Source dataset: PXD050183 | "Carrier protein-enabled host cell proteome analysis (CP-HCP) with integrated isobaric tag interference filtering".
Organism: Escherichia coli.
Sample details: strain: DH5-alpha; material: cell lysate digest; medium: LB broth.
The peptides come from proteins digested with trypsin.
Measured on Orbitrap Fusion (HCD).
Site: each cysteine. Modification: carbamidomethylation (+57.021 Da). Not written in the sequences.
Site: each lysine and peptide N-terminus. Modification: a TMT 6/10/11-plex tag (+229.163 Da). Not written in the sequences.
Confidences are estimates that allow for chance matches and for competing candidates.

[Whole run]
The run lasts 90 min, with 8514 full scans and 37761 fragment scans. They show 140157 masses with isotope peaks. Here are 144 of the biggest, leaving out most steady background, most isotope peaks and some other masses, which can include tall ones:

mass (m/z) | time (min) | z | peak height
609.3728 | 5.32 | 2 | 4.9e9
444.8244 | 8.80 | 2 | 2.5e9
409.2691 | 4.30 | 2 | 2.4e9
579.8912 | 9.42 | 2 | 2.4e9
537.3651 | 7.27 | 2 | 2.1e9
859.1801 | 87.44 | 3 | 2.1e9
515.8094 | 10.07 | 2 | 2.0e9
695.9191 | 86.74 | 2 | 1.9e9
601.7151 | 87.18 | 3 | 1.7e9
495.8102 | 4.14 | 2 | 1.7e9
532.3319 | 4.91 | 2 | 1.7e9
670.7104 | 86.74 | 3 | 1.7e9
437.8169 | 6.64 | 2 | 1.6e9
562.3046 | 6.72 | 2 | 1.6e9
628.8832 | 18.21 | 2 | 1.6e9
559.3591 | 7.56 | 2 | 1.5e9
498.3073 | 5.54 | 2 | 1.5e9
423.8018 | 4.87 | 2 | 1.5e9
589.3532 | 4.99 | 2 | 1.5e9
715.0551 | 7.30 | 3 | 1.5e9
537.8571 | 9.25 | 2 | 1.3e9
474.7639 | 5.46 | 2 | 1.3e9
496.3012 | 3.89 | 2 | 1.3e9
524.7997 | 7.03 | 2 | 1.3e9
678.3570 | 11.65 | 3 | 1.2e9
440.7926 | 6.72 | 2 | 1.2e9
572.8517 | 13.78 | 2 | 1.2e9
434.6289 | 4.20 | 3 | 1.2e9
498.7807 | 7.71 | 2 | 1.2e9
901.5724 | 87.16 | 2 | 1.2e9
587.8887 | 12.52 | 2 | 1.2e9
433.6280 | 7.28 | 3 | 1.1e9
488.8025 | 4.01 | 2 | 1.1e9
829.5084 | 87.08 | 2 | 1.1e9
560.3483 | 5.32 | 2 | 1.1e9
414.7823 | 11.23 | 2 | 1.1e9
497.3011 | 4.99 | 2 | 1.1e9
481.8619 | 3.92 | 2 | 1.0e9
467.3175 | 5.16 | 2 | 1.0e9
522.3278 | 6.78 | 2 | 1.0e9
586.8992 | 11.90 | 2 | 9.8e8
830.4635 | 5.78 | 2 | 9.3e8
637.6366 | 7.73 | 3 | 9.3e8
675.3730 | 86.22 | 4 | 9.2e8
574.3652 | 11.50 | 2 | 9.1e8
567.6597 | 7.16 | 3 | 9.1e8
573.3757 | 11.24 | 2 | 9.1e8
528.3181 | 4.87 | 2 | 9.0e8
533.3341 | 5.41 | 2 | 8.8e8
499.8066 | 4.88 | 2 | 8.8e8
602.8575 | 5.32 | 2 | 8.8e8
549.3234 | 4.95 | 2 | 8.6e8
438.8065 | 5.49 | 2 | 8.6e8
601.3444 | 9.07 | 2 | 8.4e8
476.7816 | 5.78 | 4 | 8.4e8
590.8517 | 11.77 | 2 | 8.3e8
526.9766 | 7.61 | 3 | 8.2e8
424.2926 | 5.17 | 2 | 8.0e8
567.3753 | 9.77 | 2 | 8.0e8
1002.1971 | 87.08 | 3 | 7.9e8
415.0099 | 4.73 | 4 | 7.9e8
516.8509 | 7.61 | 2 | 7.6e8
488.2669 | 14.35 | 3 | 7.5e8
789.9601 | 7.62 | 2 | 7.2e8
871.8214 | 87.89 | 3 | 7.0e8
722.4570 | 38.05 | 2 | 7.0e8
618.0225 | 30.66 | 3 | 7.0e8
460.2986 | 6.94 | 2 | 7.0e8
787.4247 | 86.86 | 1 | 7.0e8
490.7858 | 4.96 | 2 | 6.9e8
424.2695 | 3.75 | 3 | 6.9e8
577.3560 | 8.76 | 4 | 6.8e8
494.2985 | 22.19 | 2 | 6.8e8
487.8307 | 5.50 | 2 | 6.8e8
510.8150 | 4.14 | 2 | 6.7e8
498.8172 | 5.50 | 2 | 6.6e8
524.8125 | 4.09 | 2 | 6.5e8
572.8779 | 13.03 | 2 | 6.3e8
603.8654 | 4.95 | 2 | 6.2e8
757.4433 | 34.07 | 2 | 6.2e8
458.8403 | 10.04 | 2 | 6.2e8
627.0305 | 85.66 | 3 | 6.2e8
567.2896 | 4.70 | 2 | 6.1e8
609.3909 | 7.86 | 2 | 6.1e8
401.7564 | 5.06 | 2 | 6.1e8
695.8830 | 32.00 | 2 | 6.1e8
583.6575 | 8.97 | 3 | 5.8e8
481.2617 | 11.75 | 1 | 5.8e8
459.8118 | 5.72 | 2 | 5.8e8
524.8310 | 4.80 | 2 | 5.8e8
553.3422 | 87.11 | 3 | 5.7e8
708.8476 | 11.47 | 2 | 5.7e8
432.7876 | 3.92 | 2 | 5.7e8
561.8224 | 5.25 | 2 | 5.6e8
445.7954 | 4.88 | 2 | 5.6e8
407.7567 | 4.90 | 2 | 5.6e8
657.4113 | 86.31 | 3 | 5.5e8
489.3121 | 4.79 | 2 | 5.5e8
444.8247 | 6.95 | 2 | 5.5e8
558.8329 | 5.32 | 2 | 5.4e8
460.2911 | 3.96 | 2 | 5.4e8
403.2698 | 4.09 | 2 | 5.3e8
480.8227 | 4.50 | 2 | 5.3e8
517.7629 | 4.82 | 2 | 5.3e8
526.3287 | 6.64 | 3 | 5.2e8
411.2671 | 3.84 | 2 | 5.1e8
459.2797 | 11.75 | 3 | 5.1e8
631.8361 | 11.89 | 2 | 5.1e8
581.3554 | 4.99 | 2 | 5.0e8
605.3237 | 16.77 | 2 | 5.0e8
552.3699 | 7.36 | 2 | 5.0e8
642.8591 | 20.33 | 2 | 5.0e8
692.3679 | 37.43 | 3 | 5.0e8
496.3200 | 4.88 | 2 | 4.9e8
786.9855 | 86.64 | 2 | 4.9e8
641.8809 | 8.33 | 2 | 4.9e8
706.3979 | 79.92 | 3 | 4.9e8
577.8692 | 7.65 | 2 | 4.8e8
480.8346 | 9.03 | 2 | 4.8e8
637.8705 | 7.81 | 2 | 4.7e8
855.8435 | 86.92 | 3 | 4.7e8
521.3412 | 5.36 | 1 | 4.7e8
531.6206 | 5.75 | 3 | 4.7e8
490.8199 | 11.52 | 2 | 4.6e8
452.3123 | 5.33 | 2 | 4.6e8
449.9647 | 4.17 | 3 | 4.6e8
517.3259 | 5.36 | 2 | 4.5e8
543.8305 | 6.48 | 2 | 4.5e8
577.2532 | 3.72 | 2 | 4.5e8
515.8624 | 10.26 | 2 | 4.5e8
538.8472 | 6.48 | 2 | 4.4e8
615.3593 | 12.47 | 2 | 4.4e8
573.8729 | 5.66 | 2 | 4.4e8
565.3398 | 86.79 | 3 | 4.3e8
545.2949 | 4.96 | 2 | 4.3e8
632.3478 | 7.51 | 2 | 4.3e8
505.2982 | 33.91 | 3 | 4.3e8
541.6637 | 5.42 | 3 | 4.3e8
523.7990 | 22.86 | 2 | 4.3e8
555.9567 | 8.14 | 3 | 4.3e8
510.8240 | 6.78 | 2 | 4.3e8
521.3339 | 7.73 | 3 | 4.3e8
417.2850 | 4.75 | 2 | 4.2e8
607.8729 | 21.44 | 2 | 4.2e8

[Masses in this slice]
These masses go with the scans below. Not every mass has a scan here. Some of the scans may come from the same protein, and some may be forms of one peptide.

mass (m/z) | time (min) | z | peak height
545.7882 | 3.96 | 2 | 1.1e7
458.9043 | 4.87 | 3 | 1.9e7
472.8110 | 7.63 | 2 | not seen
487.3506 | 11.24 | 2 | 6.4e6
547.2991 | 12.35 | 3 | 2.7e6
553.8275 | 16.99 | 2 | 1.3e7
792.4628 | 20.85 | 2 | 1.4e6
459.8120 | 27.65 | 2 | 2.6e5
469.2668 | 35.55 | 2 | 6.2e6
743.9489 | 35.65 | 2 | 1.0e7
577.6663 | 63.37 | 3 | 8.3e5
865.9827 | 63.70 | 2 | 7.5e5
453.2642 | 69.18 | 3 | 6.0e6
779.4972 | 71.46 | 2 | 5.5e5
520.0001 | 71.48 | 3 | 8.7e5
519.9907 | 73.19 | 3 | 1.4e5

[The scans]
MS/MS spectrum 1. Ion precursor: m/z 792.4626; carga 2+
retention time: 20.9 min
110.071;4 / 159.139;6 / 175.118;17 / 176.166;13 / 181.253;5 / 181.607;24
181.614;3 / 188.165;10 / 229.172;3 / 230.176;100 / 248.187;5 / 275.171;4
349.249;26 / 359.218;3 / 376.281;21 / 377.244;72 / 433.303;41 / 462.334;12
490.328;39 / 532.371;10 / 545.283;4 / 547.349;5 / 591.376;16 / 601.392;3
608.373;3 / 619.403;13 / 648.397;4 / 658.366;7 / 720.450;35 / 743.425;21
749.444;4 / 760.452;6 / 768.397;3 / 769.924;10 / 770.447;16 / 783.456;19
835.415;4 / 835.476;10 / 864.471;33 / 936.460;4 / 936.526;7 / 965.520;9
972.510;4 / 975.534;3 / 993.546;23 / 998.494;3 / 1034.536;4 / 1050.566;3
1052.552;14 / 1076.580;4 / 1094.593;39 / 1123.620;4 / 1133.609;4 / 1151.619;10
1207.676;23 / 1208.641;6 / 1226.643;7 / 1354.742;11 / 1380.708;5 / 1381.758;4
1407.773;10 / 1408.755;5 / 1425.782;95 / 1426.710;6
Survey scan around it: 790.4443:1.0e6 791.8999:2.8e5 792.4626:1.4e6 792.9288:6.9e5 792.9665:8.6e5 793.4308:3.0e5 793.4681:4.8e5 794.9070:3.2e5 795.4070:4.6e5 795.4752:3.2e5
Best match: FITGTDTSVGK
Estimated probability: 0.99
Fragment annotation:
110.071;4 n/a / 159.139;6 n/a / 175.118;17 n/a / 176.166;13 n/a / 181.253;5 n/a / 181.607;24 n/a
181.614;3 n/a / 188.165;10 n/a / 229.172;3 n/a / 230.176;100 n/a / 248.187;5 n/a / 275.171;4 n/a
349.249;26 a1 / 359.218;3 n/a / 376.281;21 y1 / 377.244;72 b1 / 433.303;41 y2 / 462.334;12 a2
490.328;39 b2 / 532.371;10 y3 / 545.283;4 n/a / 547.349;5 n/a / 591.376;16 b3 / 601.392;3 y4-H2O
608.373;3 n/a / 619.403;13 y4 / 648.397;4 b4 / 658.366;7 n/a / 720.450;35 y5 / 743.425;21 n/a
749.444;4 b5 / 760.452;6 n/a / 768.397;3 n/a / 769.924;10 n/a / 770.447;16 n/a / 783.456;19 p-H2O 2+
835.415;4 n/a / 835.476;10 y6 / 864.471;33 b6 / 936.460;4 n/a / 936.526;7 y7 / 965.520;9 b7
972.510;4 n/a / 975.534;3 y8-H2O / 993.546;23 y8 / 998.494;3 n/a / 1034.536;4 b8-H2O / 1050.566;3 n/a
1052.552;14 b8 / 1076.580;4 y9-H2O / 1094.593;39 y9 / 1123.620;4 a9 / 1133.609;4 b9-H2O / 1151.619;10 b9
1207.676;23 y10 / 1208.641;6 b10 / 1226.643;7 n/a / 1354.742;11 n/a / 1380.708;5 n/a / 1381.758;4 n/a
1407.773;10 n/a / 1408.755;5 n/a / 1425.782;95 n/a / 1426.710;6 n/a

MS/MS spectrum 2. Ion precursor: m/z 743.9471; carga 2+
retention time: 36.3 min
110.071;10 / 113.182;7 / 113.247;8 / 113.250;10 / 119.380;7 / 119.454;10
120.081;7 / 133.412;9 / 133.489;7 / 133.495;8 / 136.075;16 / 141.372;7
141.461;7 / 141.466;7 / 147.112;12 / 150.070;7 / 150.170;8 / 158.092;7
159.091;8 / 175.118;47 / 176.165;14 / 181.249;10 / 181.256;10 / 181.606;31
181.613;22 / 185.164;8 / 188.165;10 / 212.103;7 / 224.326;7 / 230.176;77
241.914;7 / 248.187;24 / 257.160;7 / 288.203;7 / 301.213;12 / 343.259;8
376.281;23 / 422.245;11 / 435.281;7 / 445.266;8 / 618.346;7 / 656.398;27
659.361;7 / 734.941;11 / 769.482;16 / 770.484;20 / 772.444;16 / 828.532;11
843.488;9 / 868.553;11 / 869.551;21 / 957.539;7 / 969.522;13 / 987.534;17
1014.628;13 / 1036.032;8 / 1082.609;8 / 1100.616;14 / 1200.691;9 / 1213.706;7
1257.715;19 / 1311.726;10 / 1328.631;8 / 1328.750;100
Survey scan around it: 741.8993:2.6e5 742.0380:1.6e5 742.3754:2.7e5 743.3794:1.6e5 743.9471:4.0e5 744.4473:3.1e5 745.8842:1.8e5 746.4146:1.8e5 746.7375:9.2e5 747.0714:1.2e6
Best match: GGESVLAGSIIVR
Estimated probability: 0.99
Fragment annotation:
110.071;10 n/a / 113.182;7 n/a / 113.247;8 n/a / 113.250;10 n/a / 119.380;7 n/a / 119.454;10 n/a
120.081;7 n/a / 133.412;9 n/a / 133.489;7 n/a / 133.495;8 n/a / 136.075;16 n/a / 141.372;7 n/a
141.461;7 n/a / 141.466;7 n/a / 147.112;12 n/a / 150.070;7 n/a / 150.170;8 n/a / 158.092;7 y1-NH3
159.091;8 n/a / 175.118;47 y1 / 176.165;14 n/a / 181.249;10 n/a / 181.256;10 n/a / 181.606;31 n/a
181.613;22 n/a / 185.164;8 n/a / 188.165;10 n/a / 212.103;7 n/a / 224.326;7 n/a / 230.176;77 n/a
241.914;7 n/a / 248.187;24 n/a / 257.160;7 y2-NH3 / 288.203;7 n/a / 301.213;12 n/a / 343.259;8 n/a
376.281;23 n/a / 422.245;11 n/a / 435.281;7 n/a / 445.266;8 a3 / 618.346;7 n/a / 656.398;27 n/a
659.361;7 b5 / 734.941;11 p-H2O 2+ / 769.482;16 n/a / 770.484;20 n/a / 772.444;16 b6 / 828.532;11 y8
843.488;9 b7 / 868.553;11 n/a / 869.551;21 n/a / 957.539;7 n/a / 969.522;13 b9-H2O / 987.534;17 b9
1014.628;13 y10 / 1036.032;8 n/a / 1082.609;8 b10-H2O / 1100.616;14 b10 / 1200.691;9 y12 / 1213.706;7 b11
1257.715;19 n/a / 1311.726;10 n/a / 1328.631;8 n/a / 1328.750;100 n/a

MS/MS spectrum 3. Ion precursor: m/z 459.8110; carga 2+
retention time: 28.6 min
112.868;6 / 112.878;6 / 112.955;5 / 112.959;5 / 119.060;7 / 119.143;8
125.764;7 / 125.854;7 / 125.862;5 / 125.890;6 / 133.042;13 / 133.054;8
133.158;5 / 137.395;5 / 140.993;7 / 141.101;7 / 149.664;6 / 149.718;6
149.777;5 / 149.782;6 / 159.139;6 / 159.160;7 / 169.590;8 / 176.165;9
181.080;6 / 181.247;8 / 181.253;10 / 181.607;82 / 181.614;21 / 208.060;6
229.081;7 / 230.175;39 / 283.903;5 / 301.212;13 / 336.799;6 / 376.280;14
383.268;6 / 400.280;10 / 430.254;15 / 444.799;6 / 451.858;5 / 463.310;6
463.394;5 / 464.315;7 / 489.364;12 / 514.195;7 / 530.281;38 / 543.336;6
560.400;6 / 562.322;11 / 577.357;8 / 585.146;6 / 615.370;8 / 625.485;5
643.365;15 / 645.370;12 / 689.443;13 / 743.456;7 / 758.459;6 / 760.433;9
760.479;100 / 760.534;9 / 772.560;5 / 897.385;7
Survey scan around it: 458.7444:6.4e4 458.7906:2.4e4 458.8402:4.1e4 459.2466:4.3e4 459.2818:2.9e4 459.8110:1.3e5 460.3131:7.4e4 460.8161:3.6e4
Best match: none found

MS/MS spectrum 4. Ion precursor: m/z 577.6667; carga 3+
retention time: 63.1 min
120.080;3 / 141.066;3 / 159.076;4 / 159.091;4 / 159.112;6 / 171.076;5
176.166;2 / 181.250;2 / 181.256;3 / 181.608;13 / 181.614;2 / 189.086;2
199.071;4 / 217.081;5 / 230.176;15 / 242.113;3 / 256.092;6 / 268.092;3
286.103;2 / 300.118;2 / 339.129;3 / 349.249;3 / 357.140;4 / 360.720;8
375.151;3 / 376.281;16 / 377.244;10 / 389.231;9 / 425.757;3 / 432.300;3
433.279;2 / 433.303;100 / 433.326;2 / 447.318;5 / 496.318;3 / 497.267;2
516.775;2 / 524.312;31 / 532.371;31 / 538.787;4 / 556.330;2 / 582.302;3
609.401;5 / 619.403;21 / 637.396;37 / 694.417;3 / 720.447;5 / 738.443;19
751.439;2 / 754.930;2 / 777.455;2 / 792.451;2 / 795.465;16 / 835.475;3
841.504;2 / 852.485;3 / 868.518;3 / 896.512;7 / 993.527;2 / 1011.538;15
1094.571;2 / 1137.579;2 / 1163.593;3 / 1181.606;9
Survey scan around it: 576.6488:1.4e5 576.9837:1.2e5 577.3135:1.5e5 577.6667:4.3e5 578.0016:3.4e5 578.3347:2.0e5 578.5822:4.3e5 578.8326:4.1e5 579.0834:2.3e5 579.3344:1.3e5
Against scan 1, this peptide measures about 147.07 Da heavier. Shared peaks include that scan's y1, y2, y3, y4, y5, y6, y8 and y9. Shifted by that mass: scan 1's b2 to 637.396 (b3 here), b3 to 738.443 (b4 here), b4 to 795.465 (b5 here), b5 to 896.512 (b6 here), b6 to 1011.538 (b7 here).
Best match: FFITGTDTSVGK
Estimated probability: 0.99
Fragment annotation:
120.080;3 immonium F / 141.066;3 internal-TG-H2O / 159.076;4 internal-TG / 159.091;4 n/a / 159.112;6 n/a / 171.076;5 internal-TS-H2O
176.166;2 n/a / 181.250;2 n/a / 181.256;3 n/a / 181.608;13 n/a / 181.614;2 n/a / 189.086;2 internal-TS
199.071;4 internal-TD-H2O / 217.081;5 internal-TD / 230.176;15 n/a / 242.113;3 n/a / 256.092;6 n/a / 268.092;3 n/a
286.103;2 n/a / 300.118;2 n/a / 339.129;3 n/a / 349.249;3 a1 / 357.140;4 n/a / 360.720;8 y5 2+
375.151;3 internal-TGTD / 376.281;16 y1 / 377.244;10 b1 / 389.231;9 n/a / 425.757;3 n/a / 432.300;3 n/a
433.279;2 n/a / 433.303;100 y2 / 433.326;2 n/a / 447.318;5 n/a / 496.318;3 a2 / 497.267;2 y8 2+
516.775;2 n/a / 524.312;31 b2 / 532.371;31 y3 / 538.787;4 y9-H2O 2+ / 556.330;2 n/a / 582.302;3 n/a
609.401;5 a3 / 619.403;21 y4 / 637.396;37 b3 / 694.417;3 n/a / 720.447;5 y5 / 738.443;19 b4
751.439;2 n/a / 754.930;2 n/a / 777.455;2 b5-H2O / 792.451;2 n/a / 795.465;16 b5 / 835.475;3 y6
841.504;2 n/a / 852.485;3 n/a / 868.518;3 a6 / 896.512;7 b6 / 993.527;2 y8 / 1011.538;15 b7
1094.571;2 y9 / 1137.579;2 n/a / 1163.593;3 n/a / 1181.606;9 b9-H2O

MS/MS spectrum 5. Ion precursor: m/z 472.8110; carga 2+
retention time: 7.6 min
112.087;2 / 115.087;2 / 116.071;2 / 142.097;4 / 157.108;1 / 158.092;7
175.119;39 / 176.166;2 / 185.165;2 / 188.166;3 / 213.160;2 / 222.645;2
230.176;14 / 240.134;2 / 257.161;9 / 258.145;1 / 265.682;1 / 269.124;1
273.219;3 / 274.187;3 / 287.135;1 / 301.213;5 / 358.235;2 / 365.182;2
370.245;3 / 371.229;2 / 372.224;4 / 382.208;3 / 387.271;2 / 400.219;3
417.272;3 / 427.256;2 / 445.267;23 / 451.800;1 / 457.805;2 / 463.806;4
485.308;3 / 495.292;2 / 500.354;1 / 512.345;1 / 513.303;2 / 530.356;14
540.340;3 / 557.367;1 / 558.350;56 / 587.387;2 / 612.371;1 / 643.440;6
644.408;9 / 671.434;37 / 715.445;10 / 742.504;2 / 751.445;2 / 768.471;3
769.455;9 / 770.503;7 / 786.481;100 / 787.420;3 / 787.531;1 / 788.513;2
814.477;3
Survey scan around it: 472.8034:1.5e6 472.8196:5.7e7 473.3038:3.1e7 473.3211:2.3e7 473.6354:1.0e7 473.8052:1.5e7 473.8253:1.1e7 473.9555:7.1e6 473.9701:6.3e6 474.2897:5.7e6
Relative to scan 2, the neutral mass is about 542.27 Da lighter. The peaks in common include scan 2's y1. Shifted by that mass: that scan's b9 to 445.267 (b3 here), b10 to 558.350 (b4 here), b11 to 671.434 (b5 here).
Best match: AGSIIVR
Estimated probability: 0.99
Fragment annotation:
112.087;2 immonium R-NH3 / 115.087;2 n/a / 116.071;2 n/a / 142.097;4 n/a / 157.108;1 y1-H2O / 158.092;7 y1-NH3
175.119;39 y1 / 176.166;2 n/a / 185.165;2 internal-IV-CO / 188.166;3 n/a / 213.160;2 internal-IV / 222.645;2 n/a
230.176;14 n/a / 240.134;2 internal-GSI-H2O / 257.161;9 y2-NH3 / 258.145;1 internal-GSI / 265.682;1 n/a / 269.124;1 n/a
273.219;3 n/a / 274.187;3 y2 / 287.135;1 n/a / 301.213;5 n/a / 358.235;2 n/a / 365.182;2 n/a
370.245;3 y3-NH3 / 371.229;2 internal-GSII / 372.224;4 n/a / 382.208;3 n/a / 387.271;2 y3 / 400.219;3 n/a
417.272;3 a3 / 427.256;2 b3-H2O / 445.267;23 b3 / 451.800;1 n/a / 457.805;2 n/a / 463.806;4 p-H2O 2+
485.308;3 n/a / 495.292;2 n/a / 500.354;1 y4 / 512.345;1 n/a / 513.303;2 n/a / 530.356;14 n/a
540.340;3 b4-H2O / 557.367;1 n/a / 558.350;56 b4 / 587.387;2 y5 / 612.371;1 n/a / 643.440;6 n/a
644.408;9 y6 / 671.434;37 b5 / 715.445;10 n/a / 742.504;2 a6 / 751.445;2 n/a / 768.471;3 n/a
769.455;9 n/a / 770.503;7 b6 / 786.481;100 n/a / 787.420;3 n/a / 787.531;1 n/a / 788.513;2 n/a
814.477;3 n/a

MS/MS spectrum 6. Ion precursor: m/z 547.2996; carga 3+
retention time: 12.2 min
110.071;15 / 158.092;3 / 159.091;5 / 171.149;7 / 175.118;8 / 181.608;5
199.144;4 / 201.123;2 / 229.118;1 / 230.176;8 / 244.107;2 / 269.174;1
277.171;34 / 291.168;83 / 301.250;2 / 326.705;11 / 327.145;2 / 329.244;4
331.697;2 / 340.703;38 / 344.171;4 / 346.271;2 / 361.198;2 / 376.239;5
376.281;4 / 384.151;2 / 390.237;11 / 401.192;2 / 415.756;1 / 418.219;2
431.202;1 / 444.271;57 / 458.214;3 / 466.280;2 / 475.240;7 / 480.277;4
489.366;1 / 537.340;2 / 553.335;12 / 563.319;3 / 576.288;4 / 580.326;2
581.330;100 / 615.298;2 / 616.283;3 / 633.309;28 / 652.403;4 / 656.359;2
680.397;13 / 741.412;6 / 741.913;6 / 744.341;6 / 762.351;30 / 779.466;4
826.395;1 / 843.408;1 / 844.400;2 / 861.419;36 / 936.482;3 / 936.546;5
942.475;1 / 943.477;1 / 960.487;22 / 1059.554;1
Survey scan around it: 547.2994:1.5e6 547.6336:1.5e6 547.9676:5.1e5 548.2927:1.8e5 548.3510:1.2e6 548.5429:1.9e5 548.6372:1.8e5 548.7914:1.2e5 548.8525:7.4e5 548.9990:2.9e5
Best match: VDHVVVEGTGGWR
Estimated probability: 0.99
Fragment annotation:
110.071;15 immonium H / 158.092;3 y1-NH3 / 159.091;5 immonium W / 171.149;7 internal-VV-CO / 175.118;8 y1 / 181.608;5 n/a
199.144;4 internal-VV / 201.123;2 internal-VE-CO / 229.118;1 internal-VE / 230.176;8 n/a / 244.107;2 internal-GW / 269.174;1 n/a
277.171;34 n/a / 291.168;83 b3 2+ / 301.250;2 n/a / 326.705;11 n/a / 327.145;2 n/a / 329.244;4 n/a
331.697;2 b4-H2O 2+ / 340.703;38 b4 2+ / 344.171;4 y2-NH3 / 346.271;2 n/a / 361.198;2 y2 / 376.239;5 n/a
376.281;4 n/a / 384.151;2 n/a / 390.237;11 b5 2+ / 401.192;2 y3-NH3 / 415.756;1 n/a / 418.219;2 y3
431.202;1 n/a / 444.271;57 b2 / 458.214;3 y4-NH3 / 466.280;2 n/a / 475.240;7 y4 / 480.277;4 n/a
489.366;1 n/a / 537.340;2 n/a / 553.335;12 a3 / 563.319;3 b3-H2O / 576.288;4 y5 / 580.326;2 n/a
581.330;100 b3 / 615.298;2 y6-H2O / 616.283;3 y6-NH3 / 633.309;28 y6 / 652.403;4 n/a / 656.359;2 n/a
680.397;13 b4 / 741.412;6 n/a / 741.913;6 n/a / 744.341;6 y7-H2O / 762.351;30 y7 / 779.466;4 b5
826.395;1 n/a / 843.408;1 y8-H2O / 844.400;2 y8-NH3 / 861.419;36 y8 / 936.482;3 n/a / 936.546;5 n/a
942.475;1 y9-H2O / 943.477;1 y9-H2O isotope / 960.487;22 y9 / 1059.554;1 y10

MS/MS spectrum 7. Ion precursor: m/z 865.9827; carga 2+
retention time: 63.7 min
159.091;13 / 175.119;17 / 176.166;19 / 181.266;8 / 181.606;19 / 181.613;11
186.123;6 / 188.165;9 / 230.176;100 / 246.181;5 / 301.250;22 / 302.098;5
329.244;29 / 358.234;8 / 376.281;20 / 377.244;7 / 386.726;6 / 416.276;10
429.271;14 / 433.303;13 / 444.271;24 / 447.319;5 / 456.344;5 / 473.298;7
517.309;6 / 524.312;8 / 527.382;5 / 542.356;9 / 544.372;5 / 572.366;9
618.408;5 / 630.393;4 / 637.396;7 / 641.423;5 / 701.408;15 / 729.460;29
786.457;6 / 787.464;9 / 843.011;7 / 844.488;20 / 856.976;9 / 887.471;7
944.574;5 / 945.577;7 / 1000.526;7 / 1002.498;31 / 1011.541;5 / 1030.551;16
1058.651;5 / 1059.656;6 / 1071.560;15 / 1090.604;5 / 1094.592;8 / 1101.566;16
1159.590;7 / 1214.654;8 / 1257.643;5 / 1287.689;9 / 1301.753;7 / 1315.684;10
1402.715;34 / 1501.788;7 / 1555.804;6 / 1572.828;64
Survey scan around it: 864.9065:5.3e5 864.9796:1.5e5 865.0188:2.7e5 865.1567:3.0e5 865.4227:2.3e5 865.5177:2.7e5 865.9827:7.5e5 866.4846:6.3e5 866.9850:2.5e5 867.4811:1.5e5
Same neutral mass as scan 4, in a different charge state. Shared peaks include scan 4's b1, b2, b3, b7, y1, y2 and y9.
Best match: FFITGTDTSVGK
Estimated probability: 0.90
Fragment annotation:
159.091;13 n/a / 175.119;17 n/a / 176.166;19 n/a / 181.266;8 n/a / 181.606;19 n/a / 181.613;11 n/a
186.123;6 n/a / 188.165;9 n/a / 230.176;100 n/a / 246.181;5 n/a / 301.250;22 n/a / 302.098;5 n/a
329.244;29 n/a / 358.234;8 n/a / 376.281;20 y1 / 377.244;7 b1 / 386.726;6 n/a / 416.276;10 y2-NH3
429.271;14 n/a / 433.303;13 y2 / 444.271;24 n/a / 447.319;5 n/a / 456.344;5 n/a / 473.298;7 n/a
517.309;6 n/a / 524.312;8 b2 / 527.382;5 n/a / 542.356;9 n/a / 544.372;5 n/a / 572.366;9 n/a
618.408;5 n/a / 630.393;4 n/a / 637.396;7 b3 / 641.423;5 n/a / 701.408;15 n/a / 729.460;29 n/a
786.457;6 n/a / 787.464;9 n/a / 843.011;7 n/a / 844.488;20 n/a / 856.976;9 p-H2O 2+ / 887.471;7 n/a
944.574;5 n/a / 945.577;7 n/a / 1000.526;7 n/a / 1002.498;31 n/a / 1011.541;5 b7 / 1030.551;16 n/a
1058.651;5 n/a / 1059.656;6 n/a / 1071.560;15 n/a / 1090.604;5 n/a / 1094.592;8 y9 / 1101.566;16 n/a
1159.590;7 n/a / 1214.654;8 n/a / 1257.643;5 n/a / 1287.689;9 n/a / 1301.753;7 n/a / 1315.684;10 n/a
1402.715;34 n/a / 1501.788;7 n/a / 1555.804;6 n/a / 1572.828;64 n/a

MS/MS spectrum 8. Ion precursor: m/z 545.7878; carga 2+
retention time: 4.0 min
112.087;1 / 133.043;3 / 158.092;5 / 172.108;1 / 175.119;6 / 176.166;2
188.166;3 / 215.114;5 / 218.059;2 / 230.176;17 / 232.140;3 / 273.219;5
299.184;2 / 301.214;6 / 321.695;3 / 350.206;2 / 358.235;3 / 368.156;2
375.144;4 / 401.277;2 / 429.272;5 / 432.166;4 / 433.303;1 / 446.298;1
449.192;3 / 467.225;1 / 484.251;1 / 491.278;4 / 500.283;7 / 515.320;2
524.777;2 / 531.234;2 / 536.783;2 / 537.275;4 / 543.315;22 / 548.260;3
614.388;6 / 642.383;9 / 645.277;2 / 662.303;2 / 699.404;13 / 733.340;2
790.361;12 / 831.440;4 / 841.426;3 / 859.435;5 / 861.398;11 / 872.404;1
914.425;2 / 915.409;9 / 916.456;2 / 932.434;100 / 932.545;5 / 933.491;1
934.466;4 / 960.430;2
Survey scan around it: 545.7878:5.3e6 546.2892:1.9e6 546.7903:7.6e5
Best match: AGANVGCGR
Estimated probability: 0.99
Fragment annotation:
112.087;1 immonium R-NH3 / 133.043;3 immonium C(cam) / 158.092;5 y1-NH3 / 172.108;1 n/a / 175.119;6 y1 / 176.166;2 n/a
188.166;3 n/a / 215.114;5 y2-NH3 / 218.059;2 n/a / 230.176;17 n/a / 232.140;3 y2 / 273.219;5 n/a
299.184;2 n/a / 301.214;6 n/a / 321.695;3 n/a / 350.206;2 n/a / 358.235;3 b2 / 368.156;2 n/a
375.144;4 y3-NH3 / 401.277;2 a3 / 429.272;5 b3 / 432.166;4 y4-NH3 / 433.303;1 n/a / 446.298;1 n/a
449.192;3 y4 / 467.225;1 n/a / 484.251;1 n/a / 491.278;4 n/a / 500.283;7 n/a / 515.320;2 n/a
524.777;2 n/a / 531.234;2 y5-NH3 / 536.783;2 p-H2O 2+ / 537.275;4 p-NH3 2+ / 543.315;22 b4 / 548.260;3 y5
614.388;6 a5 / 642.383;9 b5 / 645.277;2 y6-NH3 / 662.303;2 y6 / 699.404;13 b6 / 733.340;2 y7
790.361;12 y8 / 831.440;4 a7 / 841.426;3 b7-H2O / 859.435;5 b7 / 861.398;11 n/a / 872.404;1 n/a
914.425;2 n/a / 915.409;9 n/a / 916.456;2 b8 / 932.434;100 n/a / 932.545;5 n/a / 933.491;1 n/a
934.466;4 n/a / 960.430;2 n/a

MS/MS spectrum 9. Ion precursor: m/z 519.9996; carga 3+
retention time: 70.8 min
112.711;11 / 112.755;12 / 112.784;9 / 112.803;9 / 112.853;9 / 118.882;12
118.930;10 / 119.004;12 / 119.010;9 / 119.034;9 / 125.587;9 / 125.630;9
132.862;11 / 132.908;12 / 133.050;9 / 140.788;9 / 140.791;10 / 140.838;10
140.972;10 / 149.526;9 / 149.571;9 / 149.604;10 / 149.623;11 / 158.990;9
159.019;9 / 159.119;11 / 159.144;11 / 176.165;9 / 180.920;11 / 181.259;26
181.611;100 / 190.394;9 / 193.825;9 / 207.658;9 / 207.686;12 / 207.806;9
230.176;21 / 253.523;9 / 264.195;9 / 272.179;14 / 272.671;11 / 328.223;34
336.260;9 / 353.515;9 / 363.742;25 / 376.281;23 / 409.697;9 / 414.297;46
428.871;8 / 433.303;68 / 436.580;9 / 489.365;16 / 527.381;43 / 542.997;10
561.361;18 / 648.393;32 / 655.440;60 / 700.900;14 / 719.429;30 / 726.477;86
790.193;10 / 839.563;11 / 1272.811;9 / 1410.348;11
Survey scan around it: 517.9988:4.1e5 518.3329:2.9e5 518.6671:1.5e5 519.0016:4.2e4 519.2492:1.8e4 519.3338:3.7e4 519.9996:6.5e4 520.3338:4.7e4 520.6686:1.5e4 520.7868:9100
Best match: ALLQALASQGK
Estimated probability: 0.99
Fragment annotation:
112.711;11 n/a / 112.755;12 n/a / 112.784;9 n/a / 112.803;9 n/a / 112.853;9 n/a / 118.882;12 n/a
118.930;10 n/a / 119.004;12 n/a / 119.010;9 n/a / 119.034;9 n/a / 125.587;9 n/a / 125.630;9 n/a
132.862;11 n/a / 132.908;12 n/a / 133.050;9 n/a / 140.788;9 n/a / 140.791;10 n/a / 140.838;10 n/a
140.972;10 n/a / 149.526;9 n/a / 149.571;9 n/a / 149.604;10 n/a / 149.623;11 n/a / 158.990;9 n/a
159.019;9 n/a / 159.119;11 n/a / 159.144;11 n/a / 176.165;9 n/a / 180.920;11 n/a / 181.259;26 n/a
181.611;100 n/a / 190.394;9 n/a / 193.825;9 n/a / 207.658;9 n/a / 207.686;12 n/a / 207.806;9 n/a
230.176;21 n/a / 253.523;9 n/a / 264.195;9 n/a / 272.179;14 n/a / 272.671;11 y3-NH3 2+ / 328.223;34 n/a
336.260;9 n/a / 353.515;9 n/a / 363.742;25 n/a / 376.281;23 y1 / 409.697;9 n/a / 414.297;46 b2
428.871;8 n/a / 433.303;68 y2 / 436.580;9 n/a / 489.365;16 n/a / 527.381;43 b3 / 542.997;10 n/a
561.361;18 y3 / 648.393;32 y4 / 655.440;60 b4 / 700.900;14 n/a / 719.429;30 y5 / 726.477;86 b5
790.193;10 n/a / 839.563;11 b6 / 1272.811;9 n/a / 1410.348;11 n/a

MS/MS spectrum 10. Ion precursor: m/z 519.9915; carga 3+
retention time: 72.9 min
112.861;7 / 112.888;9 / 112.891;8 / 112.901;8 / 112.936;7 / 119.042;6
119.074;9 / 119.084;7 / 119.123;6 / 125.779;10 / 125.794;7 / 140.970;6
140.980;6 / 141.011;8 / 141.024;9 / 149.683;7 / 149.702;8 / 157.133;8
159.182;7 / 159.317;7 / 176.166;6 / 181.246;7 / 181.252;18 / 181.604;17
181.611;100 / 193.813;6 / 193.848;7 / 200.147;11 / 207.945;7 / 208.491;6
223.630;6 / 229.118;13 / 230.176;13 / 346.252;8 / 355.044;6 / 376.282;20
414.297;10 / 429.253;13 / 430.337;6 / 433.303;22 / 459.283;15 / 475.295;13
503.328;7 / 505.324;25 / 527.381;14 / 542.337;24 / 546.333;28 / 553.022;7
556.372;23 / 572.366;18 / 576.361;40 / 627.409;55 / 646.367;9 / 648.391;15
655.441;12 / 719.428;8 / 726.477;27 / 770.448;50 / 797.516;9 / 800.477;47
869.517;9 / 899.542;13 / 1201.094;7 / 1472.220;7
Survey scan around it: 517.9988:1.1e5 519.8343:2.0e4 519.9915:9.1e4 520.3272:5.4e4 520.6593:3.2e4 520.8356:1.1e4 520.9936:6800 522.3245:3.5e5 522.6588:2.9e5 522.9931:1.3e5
Same precursor as scan 9, but 2 min later. Shared peaks include that scan's b2, b3, b4, b5, y1, y2, y4 and y5.
Best match: ALLQALASQGK
Estimated probability: 0.90
Fragment annotation:
112.861;7 n/a / 112.888;9 n/a / 112.891;8 n/a / 112.901;8 n/a / 112.936;7 n/a / 119.042;6 n/a
119.074;9 n/a / 119.084;7 n/a / 119.123;6 n/a / 125.779;10 n/a / 125.794;7 n/a / 140.970;6 n/a
140.980;6 n/a / 141.011;8 n/a / 141.024;9 n/a / 149.683;7 n/a / 149.702;8 n/a / 157.133;8 n/a
159.182;7 n/a / 159.317;7 n/a / 176.166;6 n/a / 181.246;7 n/a / 181.252;18 n/a / 181.604;17 n/a
181.611;100 n/a / 193.813;6 n/a / 193.848;7 n/a / 200.147;11 n/a / 207.945;7 n/a / 208.491;6 n/a
223.630;6 n/a / 229.118;13 n/a / 230.176;13 n/a / 346.252;8 n/a / 355.044;6 n/a / 376.282;20 y1
414.297;10 b2 / 429.253;13 n/a / 430.337;6 n/a / 433.303;22 y2 / 459.283;15 n/a / 475.295;13 n/a
503.328;7 n/a / 505.324;25 n/a / 527.381;14 b3 / 542.337;24 n/a / 546.333;28 n/a / 553.022;7 n/a
556.372;23 n/a / 572.366;18 n/a / 576.361;40 n/a / 627.409;55 n/a / 646.367;9 n/a / 648.391;15 y4
655.441;12 b4 / 719.428;8 y5 / 726.477;27 b5 / 770.448;50 n/a / 797.516;9 n/a / 800.477;47 n/a
869.517;9 n/a / 899.542;13 n/a / 1201.094;7 n/a / 1472.220;7 n/a

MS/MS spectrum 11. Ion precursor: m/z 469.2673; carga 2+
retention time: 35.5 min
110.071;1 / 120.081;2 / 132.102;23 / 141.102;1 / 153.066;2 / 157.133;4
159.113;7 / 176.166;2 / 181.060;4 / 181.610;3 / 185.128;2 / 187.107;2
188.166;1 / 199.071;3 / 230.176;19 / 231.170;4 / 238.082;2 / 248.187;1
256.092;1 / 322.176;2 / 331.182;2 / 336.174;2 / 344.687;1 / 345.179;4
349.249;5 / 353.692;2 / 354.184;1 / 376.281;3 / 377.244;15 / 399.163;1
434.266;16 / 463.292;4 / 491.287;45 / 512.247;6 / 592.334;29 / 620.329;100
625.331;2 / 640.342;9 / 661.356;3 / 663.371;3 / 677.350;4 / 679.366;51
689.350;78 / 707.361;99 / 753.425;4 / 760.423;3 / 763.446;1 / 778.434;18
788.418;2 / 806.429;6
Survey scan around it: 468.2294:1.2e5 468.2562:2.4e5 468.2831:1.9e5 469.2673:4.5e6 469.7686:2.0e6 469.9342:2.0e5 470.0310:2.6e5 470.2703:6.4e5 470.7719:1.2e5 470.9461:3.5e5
Best match: FGGESVL
Estimated probability: 0.99
Fragment annotation:
110.071;1 n/a / 120.081;2 immonium F / 132.102;23 y1 / 141.102;1 n/a / 153.066;2 n/a / 157.133;4 n/a
159.113;7 internal-SV-CO / 176.166;2 n/a / 181.060;4 n/a / 181.610;3 n/a / 185.128;2 n/a / 187.107;2 internal-SV
188.166;1 n/a / 199.071;3 n/a / 230.176;19 n/a / 231.170;4 y2 / 238.082;2 n/a / 248.187;1 n/a
256.092;1 n/a / 322.176;2 n/a / 331.182;2 n/a / 336.174;2 n/a / 344.687;1 n/a / 345.179;4 n/a
349.249;5 a1 / 353.692;2 n/a / 354.184;1 n/a / 376.281;3 n/a / 377.244;15 b1 / 399.163;1 n/a
434.266;16 b2 / 463.292;4 a3 / 491.287;45 b3 / 512.247;6 n/a / 592.334;29 a4 / 620.329;100 b4
625.331;2 n/a / 640.342;9 n/a / 661.356;3 n/a / 663.371;3 n/a / 677.350;4 n/a / 679.366;51 a5
689.350;78 b5-H2O / 707.361;99 b5 / 753.425;4 n/a / 760.423;3 n/a / 763.446;1 n/a / 778.434;18 a6
788.418;2 b6-H2O / 806.429;6 b6

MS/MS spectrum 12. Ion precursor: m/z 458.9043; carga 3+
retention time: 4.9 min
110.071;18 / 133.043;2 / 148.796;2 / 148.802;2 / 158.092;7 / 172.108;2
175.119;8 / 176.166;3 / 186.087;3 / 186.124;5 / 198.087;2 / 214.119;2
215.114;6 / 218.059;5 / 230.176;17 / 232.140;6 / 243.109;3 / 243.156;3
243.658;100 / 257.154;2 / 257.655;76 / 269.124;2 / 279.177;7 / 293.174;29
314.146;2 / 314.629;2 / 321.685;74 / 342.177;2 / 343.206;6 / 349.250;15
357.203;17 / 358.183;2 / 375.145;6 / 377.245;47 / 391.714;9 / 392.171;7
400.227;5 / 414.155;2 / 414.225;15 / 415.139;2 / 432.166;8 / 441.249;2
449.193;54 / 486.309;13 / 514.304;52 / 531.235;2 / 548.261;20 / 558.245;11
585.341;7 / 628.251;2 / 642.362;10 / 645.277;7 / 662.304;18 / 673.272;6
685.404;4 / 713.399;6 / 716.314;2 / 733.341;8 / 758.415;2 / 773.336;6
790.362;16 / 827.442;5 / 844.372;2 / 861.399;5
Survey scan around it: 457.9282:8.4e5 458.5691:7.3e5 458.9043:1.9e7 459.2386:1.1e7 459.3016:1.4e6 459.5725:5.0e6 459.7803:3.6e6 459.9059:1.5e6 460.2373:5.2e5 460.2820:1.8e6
Against scan 8, this peptide measures about 284.13 Da heavier. Recurring here: scan 8's y1, y2, y4, y5, y6, y7 and y8. Shifted by that mass: that scan's b2 to 642.362 (b4 here), b3 to 713.399 (b5 here), b4 to 827.442 (b6 here).
Best match: FHAGANVGCGR
Estimated probability: 0.99
Fragment annotation:
110.071;18 immonium H / 133.043;2 immonium C(cam) / 148.796;2 n/a / 148.802;2 n/a / 158.092;7 y1-NH3 / 172.108;2 n/a
175.119;8 y1 / 176.166;3 n/a / 186.087;3 internal-AN / 186.124;5 internal-NV-CO / 198.087;2 n/a / 214.119;2 internal-NV
215.114;6 y2-NH3 / 218.059;5 internal-GC / 230.176;17 n/a / 232.140;6 y2 / 243.109;3 internal-GAN / 243.156;3 n/a
243.658;100 n/a / 257.154;2 n/a / 257.655;76 b2 2+ / 269.124;2 n/a / 279.177;7 n/a / 293.174;29 b3 2+
314.146;2 internal-AGAN / 314.629;2 n/a / 321.685;74 b4 2+ / 342.177;2 internal-GANV / 343.206;6 n/a / 349.250;15 a1
357.203;17 b5 2+ / 358.183;2 n/a / 375.145;6 y3-NH3 / 377.245;47 b1 / 391.714;9 n/a / 392.171;7 y3
400.227;5 n/a / 414.155;2 n/a / 414.225;15 b6 2+ / 415.139;2 n/a / 432.166;8 y4-NH3 / 441.249;2 n/a
449.193;54 y4 / 486.309;13 a2 / 514.304;52 b2 / 531.235;2 y5-NH3 / 548.261;20 y5 / 558.245;11 n/a
585.341;7 b3 / 628.251;2 n/a / 642.362;10 b4 / 645.277;7 y6-NH3 / 662.304;18 y6 / 673.272;6 n/a
685.404;4 a5 / 713.399;6 b5 / 716.314;2 y7-NH3 / 733.341;8 y7 / 758.415;2 n/a / 773.336;6 y8-NH3
790.362;16 y8 / 827.442;5 b6 / 844.372;2 y9-NH3 / 861.399;5 y9

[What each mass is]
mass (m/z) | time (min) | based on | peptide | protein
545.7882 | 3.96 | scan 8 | AGANVGCGR | rpmA
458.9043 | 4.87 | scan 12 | FHAGANVGCGR | rpmA
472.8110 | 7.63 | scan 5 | AGSIIVR | rpmA
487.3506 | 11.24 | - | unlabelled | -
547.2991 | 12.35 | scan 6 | VDHVVVEGTGGWR | bioD2
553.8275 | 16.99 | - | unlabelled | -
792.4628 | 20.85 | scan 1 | FITGTDTSVGK | bioD2
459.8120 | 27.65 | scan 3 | unlabelled | -
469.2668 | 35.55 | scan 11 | FGGESVL | rpmA
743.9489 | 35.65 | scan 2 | GGESVLAGSIIVR | rpmA
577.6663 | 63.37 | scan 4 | FFITGTDTSVGK | bioD2
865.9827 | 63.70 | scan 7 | FFITGTDTSVGK | bioD2
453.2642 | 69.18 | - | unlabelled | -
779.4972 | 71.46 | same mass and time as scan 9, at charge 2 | ALLQALASQGK | bioD2
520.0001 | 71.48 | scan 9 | ALLQALASQGK | bioD2
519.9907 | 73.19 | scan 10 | ALLQALASQGK | bioD2

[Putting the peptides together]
- Scans 1, 4, 6, 7, 9 and 10: 4 peptides of ATP-dependent dethiobiotin synthetase BioD 2 (bioD2, P0A6F0). These scans cover residues 5-16, 22-32 and 106-118 of its 231 residues.
- Scans 2, 5, 8, 11 and 12: 5 peptides of Large ribosomal subunit protein bL27 (rpmA, P0A7M0). These scans cover residues 26-39 and 45-55 of its 85 residues.